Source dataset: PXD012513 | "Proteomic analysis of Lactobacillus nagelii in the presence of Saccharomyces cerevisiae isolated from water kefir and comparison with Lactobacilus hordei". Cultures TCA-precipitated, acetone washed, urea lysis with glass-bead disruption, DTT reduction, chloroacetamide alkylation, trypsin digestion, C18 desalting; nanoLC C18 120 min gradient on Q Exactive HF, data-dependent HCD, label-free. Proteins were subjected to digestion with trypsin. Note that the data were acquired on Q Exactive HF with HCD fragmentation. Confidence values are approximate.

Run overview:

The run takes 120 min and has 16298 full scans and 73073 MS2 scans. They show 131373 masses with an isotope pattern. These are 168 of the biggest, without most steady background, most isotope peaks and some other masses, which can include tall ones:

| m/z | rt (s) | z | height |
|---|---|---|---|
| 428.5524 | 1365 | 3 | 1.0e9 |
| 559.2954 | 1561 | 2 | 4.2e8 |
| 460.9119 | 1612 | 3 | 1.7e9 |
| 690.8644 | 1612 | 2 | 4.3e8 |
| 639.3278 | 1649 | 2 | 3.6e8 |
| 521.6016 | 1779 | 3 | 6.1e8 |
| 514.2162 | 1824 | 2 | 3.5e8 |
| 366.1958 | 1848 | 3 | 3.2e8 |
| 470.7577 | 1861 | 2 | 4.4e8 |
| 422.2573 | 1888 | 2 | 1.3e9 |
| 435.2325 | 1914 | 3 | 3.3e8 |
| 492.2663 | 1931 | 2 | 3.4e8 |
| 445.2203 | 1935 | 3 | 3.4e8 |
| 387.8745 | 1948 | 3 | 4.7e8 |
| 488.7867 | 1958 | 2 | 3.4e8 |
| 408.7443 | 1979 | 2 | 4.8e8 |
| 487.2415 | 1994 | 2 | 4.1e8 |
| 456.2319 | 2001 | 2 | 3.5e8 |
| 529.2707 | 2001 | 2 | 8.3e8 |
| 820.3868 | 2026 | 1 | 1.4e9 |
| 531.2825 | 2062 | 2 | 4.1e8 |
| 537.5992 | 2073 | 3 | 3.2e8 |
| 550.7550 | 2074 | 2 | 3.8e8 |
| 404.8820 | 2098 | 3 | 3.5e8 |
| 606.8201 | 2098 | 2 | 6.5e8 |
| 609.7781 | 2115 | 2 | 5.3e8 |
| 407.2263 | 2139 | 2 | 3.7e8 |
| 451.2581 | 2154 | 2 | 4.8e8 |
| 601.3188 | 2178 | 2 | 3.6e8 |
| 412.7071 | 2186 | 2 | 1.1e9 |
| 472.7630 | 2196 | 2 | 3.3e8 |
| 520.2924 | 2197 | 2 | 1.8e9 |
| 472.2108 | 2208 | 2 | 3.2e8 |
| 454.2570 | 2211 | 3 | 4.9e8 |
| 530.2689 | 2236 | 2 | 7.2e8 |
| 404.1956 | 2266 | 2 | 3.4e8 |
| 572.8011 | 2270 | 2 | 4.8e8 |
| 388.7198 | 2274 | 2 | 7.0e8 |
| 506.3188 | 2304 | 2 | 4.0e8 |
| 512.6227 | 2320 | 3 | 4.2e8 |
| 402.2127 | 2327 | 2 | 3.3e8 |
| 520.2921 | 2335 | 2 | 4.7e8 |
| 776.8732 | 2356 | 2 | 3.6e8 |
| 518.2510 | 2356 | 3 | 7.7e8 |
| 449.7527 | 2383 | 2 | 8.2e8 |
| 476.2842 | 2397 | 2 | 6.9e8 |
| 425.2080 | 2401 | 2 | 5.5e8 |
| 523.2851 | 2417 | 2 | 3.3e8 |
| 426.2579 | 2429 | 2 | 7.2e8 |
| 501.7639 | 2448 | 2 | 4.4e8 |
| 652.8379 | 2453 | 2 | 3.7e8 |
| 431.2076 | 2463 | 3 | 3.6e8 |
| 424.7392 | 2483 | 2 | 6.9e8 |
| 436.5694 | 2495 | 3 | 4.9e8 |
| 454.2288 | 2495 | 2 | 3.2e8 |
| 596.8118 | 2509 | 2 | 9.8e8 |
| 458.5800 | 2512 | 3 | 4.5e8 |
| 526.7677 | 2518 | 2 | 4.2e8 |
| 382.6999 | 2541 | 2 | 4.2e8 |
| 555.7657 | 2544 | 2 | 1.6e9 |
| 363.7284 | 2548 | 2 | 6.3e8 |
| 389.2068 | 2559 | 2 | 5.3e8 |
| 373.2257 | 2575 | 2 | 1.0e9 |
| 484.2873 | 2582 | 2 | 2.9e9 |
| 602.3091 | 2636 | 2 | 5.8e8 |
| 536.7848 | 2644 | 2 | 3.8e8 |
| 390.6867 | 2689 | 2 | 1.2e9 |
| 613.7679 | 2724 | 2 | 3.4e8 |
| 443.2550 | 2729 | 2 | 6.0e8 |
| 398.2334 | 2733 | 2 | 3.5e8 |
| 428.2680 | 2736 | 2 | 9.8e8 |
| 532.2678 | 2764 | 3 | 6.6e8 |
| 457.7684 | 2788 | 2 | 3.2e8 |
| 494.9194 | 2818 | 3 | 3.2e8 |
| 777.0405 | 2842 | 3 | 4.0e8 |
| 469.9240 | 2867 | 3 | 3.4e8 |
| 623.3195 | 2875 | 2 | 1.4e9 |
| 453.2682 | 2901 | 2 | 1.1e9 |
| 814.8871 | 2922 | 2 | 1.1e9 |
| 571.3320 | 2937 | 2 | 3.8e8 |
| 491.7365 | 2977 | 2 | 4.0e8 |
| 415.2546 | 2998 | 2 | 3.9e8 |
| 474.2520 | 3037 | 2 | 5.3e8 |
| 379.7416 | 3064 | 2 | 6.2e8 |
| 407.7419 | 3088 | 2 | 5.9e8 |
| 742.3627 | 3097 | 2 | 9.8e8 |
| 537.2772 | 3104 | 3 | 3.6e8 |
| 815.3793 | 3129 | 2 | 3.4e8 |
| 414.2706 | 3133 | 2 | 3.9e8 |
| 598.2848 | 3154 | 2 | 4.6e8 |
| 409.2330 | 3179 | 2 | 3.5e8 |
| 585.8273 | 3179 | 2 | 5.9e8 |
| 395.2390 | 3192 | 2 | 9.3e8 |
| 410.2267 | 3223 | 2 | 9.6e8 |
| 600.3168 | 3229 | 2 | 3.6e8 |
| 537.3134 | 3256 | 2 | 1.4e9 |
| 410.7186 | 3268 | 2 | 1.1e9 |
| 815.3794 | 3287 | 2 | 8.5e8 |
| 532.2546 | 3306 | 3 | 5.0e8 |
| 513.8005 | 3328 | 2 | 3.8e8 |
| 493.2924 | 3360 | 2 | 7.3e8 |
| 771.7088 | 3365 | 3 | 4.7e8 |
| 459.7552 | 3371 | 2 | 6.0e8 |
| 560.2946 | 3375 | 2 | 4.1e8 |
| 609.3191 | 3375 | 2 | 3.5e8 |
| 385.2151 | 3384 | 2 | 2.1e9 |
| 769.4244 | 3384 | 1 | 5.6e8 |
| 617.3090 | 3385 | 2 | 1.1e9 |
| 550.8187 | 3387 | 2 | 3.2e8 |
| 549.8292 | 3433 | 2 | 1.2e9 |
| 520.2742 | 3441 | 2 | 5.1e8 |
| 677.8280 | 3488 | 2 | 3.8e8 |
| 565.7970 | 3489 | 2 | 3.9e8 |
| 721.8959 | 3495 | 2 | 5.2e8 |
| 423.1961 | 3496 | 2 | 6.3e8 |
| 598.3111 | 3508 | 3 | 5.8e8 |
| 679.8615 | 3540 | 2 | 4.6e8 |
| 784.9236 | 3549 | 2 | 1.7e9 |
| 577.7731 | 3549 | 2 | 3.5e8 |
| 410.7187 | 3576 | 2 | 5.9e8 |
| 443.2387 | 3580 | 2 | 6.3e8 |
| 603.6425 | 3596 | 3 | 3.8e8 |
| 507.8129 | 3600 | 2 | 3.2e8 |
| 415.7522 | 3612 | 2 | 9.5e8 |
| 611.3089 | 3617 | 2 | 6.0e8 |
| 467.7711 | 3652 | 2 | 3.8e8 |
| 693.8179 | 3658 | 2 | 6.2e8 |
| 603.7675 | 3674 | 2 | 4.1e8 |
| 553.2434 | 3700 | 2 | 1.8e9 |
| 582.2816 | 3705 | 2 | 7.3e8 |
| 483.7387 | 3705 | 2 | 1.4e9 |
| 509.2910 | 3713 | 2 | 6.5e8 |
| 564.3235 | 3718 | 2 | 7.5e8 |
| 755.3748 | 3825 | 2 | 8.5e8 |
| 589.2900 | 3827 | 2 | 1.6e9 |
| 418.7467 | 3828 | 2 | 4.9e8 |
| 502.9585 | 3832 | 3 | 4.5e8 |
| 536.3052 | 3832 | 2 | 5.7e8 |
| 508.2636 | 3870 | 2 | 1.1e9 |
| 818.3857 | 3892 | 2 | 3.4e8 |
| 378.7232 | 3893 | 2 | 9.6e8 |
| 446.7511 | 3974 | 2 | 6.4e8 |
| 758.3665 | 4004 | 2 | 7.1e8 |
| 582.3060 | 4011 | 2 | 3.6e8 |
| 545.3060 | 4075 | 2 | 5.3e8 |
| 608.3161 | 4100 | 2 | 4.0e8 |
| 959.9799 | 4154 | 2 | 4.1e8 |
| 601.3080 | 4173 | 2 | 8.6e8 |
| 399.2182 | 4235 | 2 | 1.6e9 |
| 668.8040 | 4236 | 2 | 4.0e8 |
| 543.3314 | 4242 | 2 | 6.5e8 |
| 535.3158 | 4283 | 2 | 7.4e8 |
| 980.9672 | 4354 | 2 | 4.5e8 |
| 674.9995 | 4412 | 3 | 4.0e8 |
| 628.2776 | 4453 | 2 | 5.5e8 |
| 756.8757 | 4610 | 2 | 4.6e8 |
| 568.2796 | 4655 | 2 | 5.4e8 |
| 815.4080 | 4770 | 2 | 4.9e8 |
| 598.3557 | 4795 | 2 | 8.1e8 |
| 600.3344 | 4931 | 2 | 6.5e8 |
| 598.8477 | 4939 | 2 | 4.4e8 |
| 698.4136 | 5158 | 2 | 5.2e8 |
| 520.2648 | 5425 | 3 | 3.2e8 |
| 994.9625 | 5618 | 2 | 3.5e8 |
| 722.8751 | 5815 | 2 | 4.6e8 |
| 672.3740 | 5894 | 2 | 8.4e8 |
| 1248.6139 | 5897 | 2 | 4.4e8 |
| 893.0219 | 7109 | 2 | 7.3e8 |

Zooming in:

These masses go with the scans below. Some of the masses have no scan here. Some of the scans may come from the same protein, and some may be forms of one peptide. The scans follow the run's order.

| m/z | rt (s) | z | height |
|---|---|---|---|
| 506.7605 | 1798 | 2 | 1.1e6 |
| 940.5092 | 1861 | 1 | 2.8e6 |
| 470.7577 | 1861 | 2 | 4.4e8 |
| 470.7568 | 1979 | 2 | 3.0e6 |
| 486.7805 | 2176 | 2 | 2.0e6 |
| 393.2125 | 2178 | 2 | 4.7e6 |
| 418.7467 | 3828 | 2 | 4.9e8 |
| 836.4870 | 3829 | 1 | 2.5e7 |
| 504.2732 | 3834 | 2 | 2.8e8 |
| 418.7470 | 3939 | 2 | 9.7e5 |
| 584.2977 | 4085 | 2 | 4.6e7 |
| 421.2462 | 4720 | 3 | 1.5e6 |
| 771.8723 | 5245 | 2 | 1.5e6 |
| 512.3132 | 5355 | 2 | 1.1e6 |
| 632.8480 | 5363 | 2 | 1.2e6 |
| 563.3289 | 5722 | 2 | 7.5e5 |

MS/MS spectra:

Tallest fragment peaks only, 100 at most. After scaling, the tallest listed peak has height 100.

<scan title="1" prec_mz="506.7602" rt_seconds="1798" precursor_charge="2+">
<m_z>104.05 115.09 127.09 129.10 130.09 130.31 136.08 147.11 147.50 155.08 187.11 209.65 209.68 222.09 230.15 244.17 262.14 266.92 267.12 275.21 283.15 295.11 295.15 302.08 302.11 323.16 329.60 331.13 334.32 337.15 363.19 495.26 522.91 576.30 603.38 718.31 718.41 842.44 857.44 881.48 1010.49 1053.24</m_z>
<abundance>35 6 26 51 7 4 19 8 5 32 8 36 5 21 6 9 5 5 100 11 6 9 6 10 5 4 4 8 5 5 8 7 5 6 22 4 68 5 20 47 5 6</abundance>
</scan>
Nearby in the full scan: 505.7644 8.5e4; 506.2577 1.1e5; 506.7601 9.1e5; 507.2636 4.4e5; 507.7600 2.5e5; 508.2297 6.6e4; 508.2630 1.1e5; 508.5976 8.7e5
Leading candidate: MYDTNLKK
Estimated probability: 99%
Not ruled out: nothing close
From: Group-specific protein (BSQ49_05550, A0A3S6QP45, Liquorilactobacillus hordei)
Ion assignments:
147.11  y1+
275.21  y2+
603.38  y5+
718.41  y6+
881.48  y7+
295.11  b2+
129.10  y1-H2O+
130.09  y1-NH3+
267.12  a2+
331.13  DTN internal
104.05  imm. M
136.08  imm. Y

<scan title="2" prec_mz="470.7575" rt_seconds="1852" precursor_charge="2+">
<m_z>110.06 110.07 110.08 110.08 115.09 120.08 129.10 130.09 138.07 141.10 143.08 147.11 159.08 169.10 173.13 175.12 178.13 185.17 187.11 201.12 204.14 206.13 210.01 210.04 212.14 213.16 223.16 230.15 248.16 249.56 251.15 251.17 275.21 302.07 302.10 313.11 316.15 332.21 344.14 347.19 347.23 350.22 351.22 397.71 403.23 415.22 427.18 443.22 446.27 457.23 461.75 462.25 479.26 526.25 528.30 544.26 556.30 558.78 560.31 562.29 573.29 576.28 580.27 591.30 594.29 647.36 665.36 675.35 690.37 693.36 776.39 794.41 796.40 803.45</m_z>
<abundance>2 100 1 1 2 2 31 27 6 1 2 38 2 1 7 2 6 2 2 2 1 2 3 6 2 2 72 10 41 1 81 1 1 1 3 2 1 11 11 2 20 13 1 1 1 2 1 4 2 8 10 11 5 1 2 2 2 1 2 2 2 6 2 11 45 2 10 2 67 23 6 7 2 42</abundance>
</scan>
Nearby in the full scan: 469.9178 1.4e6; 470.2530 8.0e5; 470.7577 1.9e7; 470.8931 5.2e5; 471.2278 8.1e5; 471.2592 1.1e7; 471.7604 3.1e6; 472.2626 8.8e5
Leading candidate: HLVEDVTK
Estimated probability: 99%
Not ruled out: nothing close
From: Tautomerase (BSQ49_04735, A0A3S6QNK1, Liquorilactobacillus hordei)
Ion assignments:
147.11  y1+
248.16  y2+
347.23  y3+
462.25  y4+
591.30  y5+
690.37  y6+
803.45  y7+
251.15  b2+
350.22  b3+
479.26  b4+
594.29  b5+
693.36  b6+
347.19  b6++
794.41  b7+
397.71  b7++
129.10  y1-H2O+
130.09  y1-NH3+
230.15  y2-H2O+
573.29  y5-H2O+
332.21  b3-H2O+
576.28  b5-H2O+
675.35  b6-H2O+
776.39  b7-H2O+
223.16  a2+
665.36  a6+
461.75  parent-H2O++
173.13  VT-CO internal
185.17  LV-CO internal
201.12  VT internal
213.16  LV internal
316.15  DVT internal
344.14  VED internal
443.22  VEDV internal
457.23  LVED internal
110.07  imm. H

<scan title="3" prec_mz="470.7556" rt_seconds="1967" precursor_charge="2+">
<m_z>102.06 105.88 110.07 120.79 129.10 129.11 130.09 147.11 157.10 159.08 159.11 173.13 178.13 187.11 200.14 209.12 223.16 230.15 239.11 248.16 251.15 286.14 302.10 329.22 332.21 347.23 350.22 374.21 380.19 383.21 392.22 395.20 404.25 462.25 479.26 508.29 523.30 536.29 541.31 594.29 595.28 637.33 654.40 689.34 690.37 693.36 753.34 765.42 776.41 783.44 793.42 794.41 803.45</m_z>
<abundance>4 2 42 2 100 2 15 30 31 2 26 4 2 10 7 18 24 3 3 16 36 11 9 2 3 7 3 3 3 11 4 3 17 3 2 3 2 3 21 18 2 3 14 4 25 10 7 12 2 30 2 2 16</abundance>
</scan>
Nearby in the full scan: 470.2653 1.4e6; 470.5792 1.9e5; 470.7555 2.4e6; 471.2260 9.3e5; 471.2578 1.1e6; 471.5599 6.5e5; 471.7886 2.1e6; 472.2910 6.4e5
The same precursor as scan 2, but 2 min later. The peaks in common include scan 2's b6+, b7+, y1+, y2+, y3+, y4+, y6+ and y7+.
Leading candidate: HLVEDVTK
Estimated probability: 90%
Not ruled out: nothing close
From: Tautomerase (BSQ49_04735, A0A3S6QNK1, Liquorilactobacillus hordei)
Ion assignments:
147.11  y1+
248.16  y2+
347.23  y3+
462.25  y4+
690.37  y6+
803.45  y7+
251.15  b2+
350.22  b3+
479.26  b4+
594.29  b5+
693.36  b6+
794.41  b7+
129.10  y1-H2O+
130.09  y1-NH3+
230.15  y2-H2O+
329.22  y3-H2O+
332.21  b3-H2O+
223.16  a2+
102.06  imm. E
110.07  imm. H
Likely interfering peptide: GVEIHTGVK/2 at m/z 470.27, with b2+ 157.10, b3+ 286.14, y4+ 404.25, y5+ 541.31, b6+ 637.33, y6+ 654.40, y7+ 783.44, b8+ 793.42

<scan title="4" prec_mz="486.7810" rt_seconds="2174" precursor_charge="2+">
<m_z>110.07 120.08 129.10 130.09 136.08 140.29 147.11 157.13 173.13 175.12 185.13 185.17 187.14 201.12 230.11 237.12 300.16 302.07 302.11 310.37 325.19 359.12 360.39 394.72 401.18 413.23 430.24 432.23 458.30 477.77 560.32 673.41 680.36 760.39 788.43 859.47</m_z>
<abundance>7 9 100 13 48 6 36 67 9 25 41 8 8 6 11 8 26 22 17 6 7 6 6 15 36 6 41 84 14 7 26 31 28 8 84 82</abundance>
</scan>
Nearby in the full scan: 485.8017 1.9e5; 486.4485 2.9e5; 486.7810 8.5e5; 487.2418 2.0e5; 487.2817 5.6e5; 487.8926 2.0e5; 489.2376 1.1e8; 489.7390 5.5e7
Leading candidate: IADLKPGMK
Estimated probability: 99%
Not ruled out: nothing close
From: RNA-binding transcriptional accessory protein (BSQ49_02695, A0A3S6QMM8, Liquorilactobacillus hordei)
Ion assignments:
147.11  y1+
432.23  y4+
560.32  y5+
673.41  y6+
788.43  y7+
394.72  y7++
859.47  y8+
430.24  y8++
185.13  b2+
300.16  b3+
129.10  y1-H2O+
130.09  y1-NH3+
157.13  a2+

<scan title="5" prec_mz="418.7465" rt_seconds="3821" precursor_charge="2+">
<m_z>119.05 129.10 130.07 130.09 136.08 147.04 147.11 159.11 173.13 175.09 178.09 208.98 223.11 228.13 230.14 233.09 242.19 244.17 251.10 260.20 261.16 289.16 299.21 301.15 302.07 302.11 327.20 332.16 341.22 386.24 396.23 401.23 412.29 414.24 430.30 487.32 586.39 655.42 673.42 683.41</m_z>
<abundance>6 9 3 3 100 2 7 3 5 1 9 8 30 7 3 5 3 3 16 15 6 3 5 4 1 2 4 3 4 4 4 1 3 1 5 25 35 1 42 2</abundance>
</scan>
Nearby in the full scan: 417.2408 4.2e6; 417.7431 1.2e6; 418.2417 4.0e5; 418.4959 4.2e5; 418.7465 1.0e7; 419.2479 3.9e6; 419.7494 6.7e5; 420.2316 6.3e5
Leading candidate: YSVGGILK
Estimated probability: 99%
Not ruled out: nothing close
From: Tautomerase (BSQ49_04735, A0A3S6QNK1, Liquorilactobacillus hordei)
Ion assignments:
147.11  y1+
260.20  y2+
430.30  y4+
487.32  y5+
244.17  y5++
586.39  y6+
673.42  y7+
251.10  b2+
129.10  y1-H2O+
130.09  y1-NH3+
242.19  y2-H2O+
412.29  y4-H2O+
655.42  y7-H2O+
233.09  b2-H2O+
332.16  b3-H2O+
223.11  a2+
228.13  GGI internal
301.15  SVGG internal
327.20  VGGI internal
341.22  GGIL internal
136.08  imm. Y

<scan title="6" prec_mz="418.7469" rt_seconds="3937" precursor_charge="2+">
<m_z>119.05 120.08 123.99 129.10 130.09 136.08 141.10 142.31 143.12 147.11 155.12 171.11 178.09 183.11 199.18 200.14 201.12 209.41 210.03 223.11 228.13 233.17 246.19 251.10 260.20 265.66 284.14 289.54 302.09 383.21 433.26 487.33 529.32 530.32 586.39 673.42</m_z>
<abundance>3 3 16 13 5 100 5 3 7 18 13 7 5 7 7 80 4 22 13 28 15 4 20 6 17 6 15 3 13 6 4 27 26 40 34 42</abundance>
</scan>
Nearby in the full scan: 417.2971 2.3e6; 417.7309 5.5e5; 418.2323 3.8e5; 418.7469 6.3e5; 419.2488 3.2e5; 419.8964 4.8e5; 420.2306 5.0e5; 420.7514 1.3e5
The same precursor as scan 5, but 2 min later. Recurring here: that scan's b2+, y1+, y2+, y5+, y6+ and y7+.
Leading candidate: YSVGGILK
Estimated probability: 99%
Not ruled out: nothing close
From: Tautomerase (BSQ49_04735, A0A3S6QNK1, Liquorilactobacillus hordei)
Ion assignments:
147.11  y1+
260.20  y2+
487.33  y5+
586.39  y6+
673.42  y7+
251.10  b2+
129.10  y1-H2O+
130.09  y1-NH3+
223.11  a2+
143.12  GI-CO internal
171.11  GI internal
228.13  GGI internal
136.08  imm. Y

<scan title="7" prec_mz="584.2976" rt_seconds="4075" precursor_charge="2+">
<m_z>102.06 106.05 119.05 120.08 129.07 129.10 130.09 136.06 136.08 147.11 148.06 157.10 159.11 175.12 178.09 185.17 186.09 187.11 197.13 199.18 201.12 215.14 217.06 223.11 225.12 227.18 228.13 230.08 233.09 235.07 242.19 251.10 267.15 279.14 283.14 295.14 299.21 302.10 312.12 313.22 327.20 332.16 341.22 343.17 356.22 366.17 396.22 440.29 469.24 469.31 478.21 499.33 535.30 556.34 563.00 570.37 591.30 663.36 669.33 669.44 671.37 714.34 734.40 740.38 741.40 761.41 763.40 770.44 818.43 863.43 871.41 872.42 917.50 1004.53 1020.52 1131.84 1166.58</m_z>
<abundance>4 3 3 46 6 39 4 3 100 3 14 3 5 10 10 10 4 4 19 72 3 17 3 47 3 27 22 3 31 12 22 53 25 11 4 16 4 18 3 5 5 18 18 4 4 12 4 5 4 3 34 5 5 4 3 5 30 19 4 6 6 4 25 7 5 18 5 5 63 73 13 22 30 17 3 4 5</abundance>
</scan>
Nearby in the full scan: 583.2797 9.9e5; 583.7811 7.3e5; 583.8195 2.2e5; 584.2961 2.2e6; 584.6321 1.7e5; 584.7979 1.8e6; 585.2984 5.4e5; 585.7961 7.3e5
Against scan 6, the neutral mass is about 331.10 Da heavier. Shared peaks include that scan's b2+. Moved by the same mass: scan 6's y1+ to 478.21 (y4+ here), y2+ to 591.30 (y5+ here), y5+ to 818.43 (y8+ here), y6+ to 917.50 (y9+ here), y7+ to 1004.53 (y10+ here).
Leading candidate: YSVGGILKSDE
Estimated probability: 99%
Not ruled out: nothing close
From: Tautomerase (BSQ49_04735, A0A3S6QNK1, Liquorilactobacillus hordei)
Ion assignments:
148.06  y1+
478.21  y4+
591.30  y5+
761.41  y7+
818.43  y8+
917.50  y9+
1004.53  y10+
251.10  b2+
233.09  b2-H2O+
332.16  b3-H2O+
223.11  a2+
228.13  GGI internal
327.20  VGGI internal
341.22  GGIL internal
102.06  imm. E
136.08  imm. Y

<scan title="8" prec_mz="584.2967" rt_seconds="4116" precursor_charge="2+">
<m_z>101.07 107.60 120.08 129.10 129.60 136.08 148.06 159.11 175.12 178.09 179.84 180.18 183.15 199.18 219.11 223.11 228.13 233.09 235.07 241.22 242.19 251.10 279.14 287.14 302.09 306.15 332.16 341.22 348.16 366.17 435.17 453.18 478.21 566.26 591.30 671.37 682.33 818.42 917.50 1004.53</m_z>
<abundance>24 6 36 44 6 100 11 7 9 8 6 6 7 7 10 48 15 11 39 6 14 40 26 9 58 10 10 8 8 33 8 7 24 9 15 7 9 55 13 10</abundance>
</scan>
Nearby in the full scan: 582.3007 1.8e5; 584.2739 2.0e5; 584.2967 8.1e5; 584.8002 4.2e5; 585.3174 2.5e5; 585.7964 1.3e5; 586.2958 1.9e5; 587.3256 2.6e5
The same precursor as scan 7. Recurring here: scan 7's b2+, y1+, y4+, y5+, y8+, y9+ and y10+.
Leading candidate: YSVGGILKSDE
Estimated probability: 99%
Not ruled out: nothing close
From: Tautomerase (BSQ49_04735, A0A3S6QNK1, Liquorilactobacillus hordei)
Ion assignments:
148.06  y1+
478.21  y4+
591.30  y5+
818.42  y8+
917.50  y9+
1004.53  y10+
251.10  b2+
233.09  b2-H2O+
332.16  b3-H2O+
223.11  a2+
228.13  GGI internal
242.19  LK internal
341.22  GGIL internal
136.08  imm. Y

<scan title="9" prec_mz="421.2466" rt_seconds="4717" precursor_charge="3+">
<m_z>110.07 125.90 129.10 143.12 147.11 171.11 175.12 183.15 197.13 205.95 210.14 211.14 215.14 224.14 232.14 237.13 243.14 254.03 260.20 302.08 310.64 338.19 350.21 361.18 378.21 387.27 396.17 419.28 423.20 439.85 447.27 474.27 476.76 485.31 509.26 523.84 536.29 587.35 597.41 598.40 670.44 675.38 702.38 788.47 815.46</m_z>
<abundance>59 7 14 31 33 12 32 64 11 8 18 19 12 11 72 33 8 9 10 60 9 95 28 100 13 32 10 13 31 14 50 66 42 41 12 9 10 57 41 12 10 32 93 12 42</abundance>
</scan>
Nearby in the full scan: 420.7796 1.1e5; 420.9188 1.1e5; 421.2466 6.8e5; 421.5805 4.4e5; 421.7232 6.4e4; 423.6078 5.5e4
Leading candidate: PIVHIDLIEGR
Estimated probability: 99%
Not ruled out: nothing close
From: Tautomerase (BSQ49_04735, A0A3S6QNK1, Liquorilactobacillus hordei)
Ion assignments:
175.12  y1+
232.14  y2+
361.18  y3+
474.27  y4+
587.35  y5+
702.38  y6+
815.46  y7+
476.76  y8++
211.14  b2+
447.27  b4+
224.14  b4++
675.38  b6+
338.19  b6++
788.47  b7+
183.15  a2+
419.28  a4+
215.14  IE-CO internal
237.13  VH internal
243.14  IE internal
110.07  imm. H
Likely interfering peptide: DHGLLQPIIVR/3 at m/z 420.92, with y3+ 387.27, b4+ 423.20, b5+ 536.29, y5+ 597.41

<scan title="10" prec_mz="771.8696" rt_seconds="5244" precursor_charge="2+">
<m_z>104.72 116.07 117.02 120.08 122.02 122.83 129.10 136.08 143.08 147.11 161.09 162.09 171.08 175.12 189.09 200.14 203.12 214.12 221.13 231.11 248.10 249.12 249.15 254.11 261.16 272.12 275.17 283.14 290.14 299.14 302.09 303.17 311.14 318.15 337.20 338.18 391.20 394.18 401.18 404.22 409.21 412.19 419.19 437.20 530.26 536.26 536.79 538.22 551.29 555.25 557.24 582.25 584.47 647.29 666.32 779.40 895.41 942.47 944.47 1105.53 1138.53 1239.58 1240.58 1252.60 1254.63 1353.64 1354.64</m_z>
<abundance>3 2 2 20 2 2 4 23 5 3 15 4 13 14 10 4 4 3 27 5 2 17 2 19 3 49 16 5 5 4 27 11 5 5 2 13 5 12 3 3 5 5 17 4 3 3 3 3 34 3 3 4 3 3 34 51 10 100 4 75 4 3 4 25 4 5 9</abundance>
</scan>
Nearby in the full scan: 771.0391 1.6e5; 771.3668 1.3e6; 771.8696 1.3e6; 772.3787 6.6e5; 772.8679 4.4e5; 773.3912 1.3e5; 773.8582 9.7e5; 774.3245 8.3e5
Leading candidate: TSTFYYLDNVYR as its M+1 isotope
Estimated probability: 99%
Not ruled out: nothing close
From: Group-specific protein (BSQ49_05550, A0A3S6QP45, Liquorilactobacillus hordei)
Ion assignments:
175.12  y1+
338.18  y2+
551.29  y4+
666.32  y5+
779.40  y6+
942.47  y7+
1105.53  y8+
1252.60  y9+
1353.64  y10+
189.09  b2+
290.14  b3+
437.20  b4+
171.08  b2-H2O+
272.12  b3-H2O+
419.19  b4-H2O+
582.25  b5-H2O+
161.09  a2+
409.21  a4+
214.12  NV internal
221.13  TF-CO internal
231.11  TF-H2O internal
249.12  TF internal
283.14  FY-CO internal
311.14  FY internal
394.18  TFY-H2O internal
412.19  TFY internal
555.25  YYLD internal
120.08  imm. F
136.08  imm. Y
1354.64  y10+ isotope

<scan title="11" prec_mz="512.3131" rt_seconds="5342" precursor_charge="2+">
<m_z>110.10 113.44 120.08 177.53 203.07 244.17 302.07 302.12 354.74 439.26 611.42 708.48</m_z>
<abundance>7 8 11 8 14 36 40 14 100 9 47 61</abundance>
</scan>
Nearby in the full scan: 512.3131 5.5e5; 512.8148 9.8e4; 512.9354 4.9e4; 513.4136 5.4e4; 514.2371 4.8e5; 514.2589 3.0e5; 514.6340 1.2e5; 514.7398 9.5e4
Leading candidate: SDLPPILLR
Estimated probability: 90%
Not ruled out: nothing close
From: RNA-binding transcriptional accessory protein (BSQ49_02695, A0A3S6QMM8, Liquorilactobacillus hordei)
Ion assignments:
611.42  y5+
708.48  y6+
354.74  y6++
203.07  b2+

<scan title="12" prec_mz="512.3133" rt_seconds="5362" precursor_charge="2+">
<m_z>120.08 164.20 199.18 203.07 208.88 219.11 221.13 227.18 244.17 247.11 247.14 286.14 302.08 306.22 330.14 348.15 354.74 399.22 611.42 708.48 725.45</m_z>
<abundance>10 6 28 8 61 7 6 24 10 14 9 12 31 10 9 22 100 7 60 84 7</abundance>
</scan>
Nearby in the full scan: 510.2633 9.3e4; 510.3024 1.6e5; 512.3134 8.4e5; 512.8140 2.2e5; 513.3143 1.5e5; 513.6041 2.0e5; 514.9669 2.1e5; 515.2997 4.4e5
The same precursor as scan 11 and at about the same time. The peaks in common include scan 11's b2+, y5+, y6+ and y6++.
Leading candidate: SDLPPILLR
Estimated probability: 90%
Not ruled out: nothing close
From: RNA-binding transcriptional accessory protein (BSQ49_02695, A0A3S6QMM8, Liquorilactobacillus hordei)
Ion assignments:
611.42  y5+
306.22  y5++
708.48  y6+
354.74  y6++
203.07  b2+
199.18  IL-CO internal
227.18  IL internal

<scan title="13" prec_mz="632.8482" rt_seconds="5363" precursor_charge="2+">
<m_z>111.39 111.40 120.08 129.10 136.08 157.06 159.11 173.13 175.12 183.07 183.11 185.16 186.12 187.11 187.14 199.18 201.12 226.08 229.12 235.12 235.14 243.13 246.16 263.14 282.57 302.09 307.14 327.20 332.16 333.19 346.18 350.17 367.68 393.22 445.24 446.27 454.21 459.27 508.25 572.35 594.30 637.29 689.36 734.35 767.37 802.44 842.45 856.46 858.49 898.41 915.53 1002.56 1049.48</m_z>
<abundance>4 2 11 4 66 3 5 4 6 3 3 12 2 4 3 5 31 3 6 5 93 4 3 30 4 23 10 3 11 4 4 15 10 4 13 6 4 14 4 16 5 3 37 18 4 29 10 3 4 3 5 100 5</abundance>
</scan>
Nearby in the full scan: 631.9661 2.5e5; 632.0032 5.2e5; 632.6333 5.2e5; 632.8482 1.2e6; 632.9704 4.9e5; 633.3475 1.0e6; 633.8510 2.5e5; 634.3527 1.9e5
Leading candidate: YVSLINELSAR
Estimated probability: 99%
Not ruled out: nothing close
From: Group-specific protein (BSQ49_05550, A0A3S6QP45, Liquorilactobacillus hordei)
Ion assignments:
175.12  y1+
246.16  y2+
333.19  y3+
446.27  y4+
689.36  y6+
802.44  y7+
915.53  y8+
1002.56  y9+
263.14  b2+
350.17  b3+
332.16  b3-H2O+
445.24  b4-H2O+
235.14  a2+
159.11  VS-CO internal
173.13  SL-CO internal
183.11  SL-H2O internal
187.11  VS internal
201.12  SL internal
243.13  EL internal
136.08  imm. Y

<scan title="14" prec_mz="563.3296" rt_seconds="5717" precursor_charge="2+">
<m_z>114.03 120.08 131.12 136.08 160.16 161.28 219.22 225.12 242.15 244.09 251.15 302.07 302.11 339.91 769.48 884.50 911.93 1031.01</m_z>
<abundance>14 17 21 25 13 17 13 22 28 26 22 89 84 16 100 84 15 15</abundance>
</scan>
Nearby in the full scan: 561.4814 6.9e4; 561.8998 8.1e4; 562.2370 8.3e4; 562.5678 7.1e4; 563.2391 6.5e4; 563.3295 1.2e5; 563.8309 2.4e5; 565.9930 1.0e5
Leading candidate: LQDPLAELVK
Estimated probability: 60%
Not ruled out: nothing close
From: RNA-binding transcriptional accessory protein (BSQ49_02695, A0A3S6QMM8, Liquorilactobacillus hordei), if the peptide is right
Ion assignments:
769.48  y7+
884.50  y8+
242.15  b2+
225.12  b2-NH3+

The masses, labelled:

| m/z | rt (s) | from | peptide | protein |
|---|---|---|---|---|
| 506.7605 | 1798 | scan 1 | MYDTNLKK | Group-specific protein (A0A3S6QP45) |
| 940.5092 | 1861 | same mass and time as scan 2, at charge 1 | HLVEDVTK | Tautomerase (A0A3S6QNK1) |
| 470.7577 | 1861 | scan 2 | HLVEDVTK | Tautomerase (A0A3S6QNK1) |
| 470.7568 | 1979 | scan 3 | HLVEDVTK | Tautomerase (A0A3S6QNK1) |
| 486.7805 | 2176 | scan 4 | IADLKPGMK | RNA-binding transcriptional accessory protein (A0A3S6QMM8) |
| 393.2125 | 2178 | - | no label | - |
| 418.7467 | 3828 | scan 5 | YSVGGILK | Tautomerase (A0A3S6QNK1) |
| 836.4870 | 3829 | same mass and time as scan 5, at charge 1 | YSVGGILK | Tautomerase (A0A3S6QNK1) |
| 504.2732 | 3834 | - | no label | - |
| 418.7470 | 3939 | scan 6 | YSVGGILK | Tautomerase (A0A3S6QNK1) |
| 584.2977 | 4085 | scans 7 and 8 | YSVGGILKSDE | Tautomerase (A0A3S6QNK1) |
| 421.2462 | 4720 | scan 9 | PIVHIDLIEGR | Tautomerase (A0A3S6QNK1) |
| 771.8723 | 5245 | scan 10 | TSTFYYLDNVYR as its M+1 isotope | Group-specific protein (A0A3S6QP45) |
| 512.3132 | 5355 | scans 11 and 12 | SDLPPILLR | RNA-binding transcriptional accessory protein (A0A3S6QMM8) |
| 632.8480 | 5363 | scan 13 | YVSLINELSAR | Group-specific protein (A0A3S6QP45) |
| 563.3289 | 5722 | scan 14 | LQDPLAELVK (uncertain) | RNA-binding transcriptional accessory protein (A0A3S6QMM8), if the peptide is right |

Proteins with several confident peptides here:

- Scans 1, 10 and 13: 3 peptides of Group-specific protein (BSQ49_05550, A0A3S6QP45, Liquorilactobacillus hordei). These scans cover residues 1-8, 17-27 and 107-118 of its 138 residues.
- Scans 2, 3, 5, 6, 7, 8 and 9: 4 peptides of Tautomerase (BSQ49_04735, A0A3S6QNK1, Liquorilactobacillus hordei). These scans cover residues 2-12, 19-26 and 51-61 of its 61 residues.
- Scans 4, 11 and 12: 2 peptides of RNA-binding transcriptional accessory protein (BSQ49_02695, A0A3S6QMM8, Liquorilactobacillus hordei). These scans cover residues 633-641 and 647-655 of its 727 residues. Scan 14 may belong here too.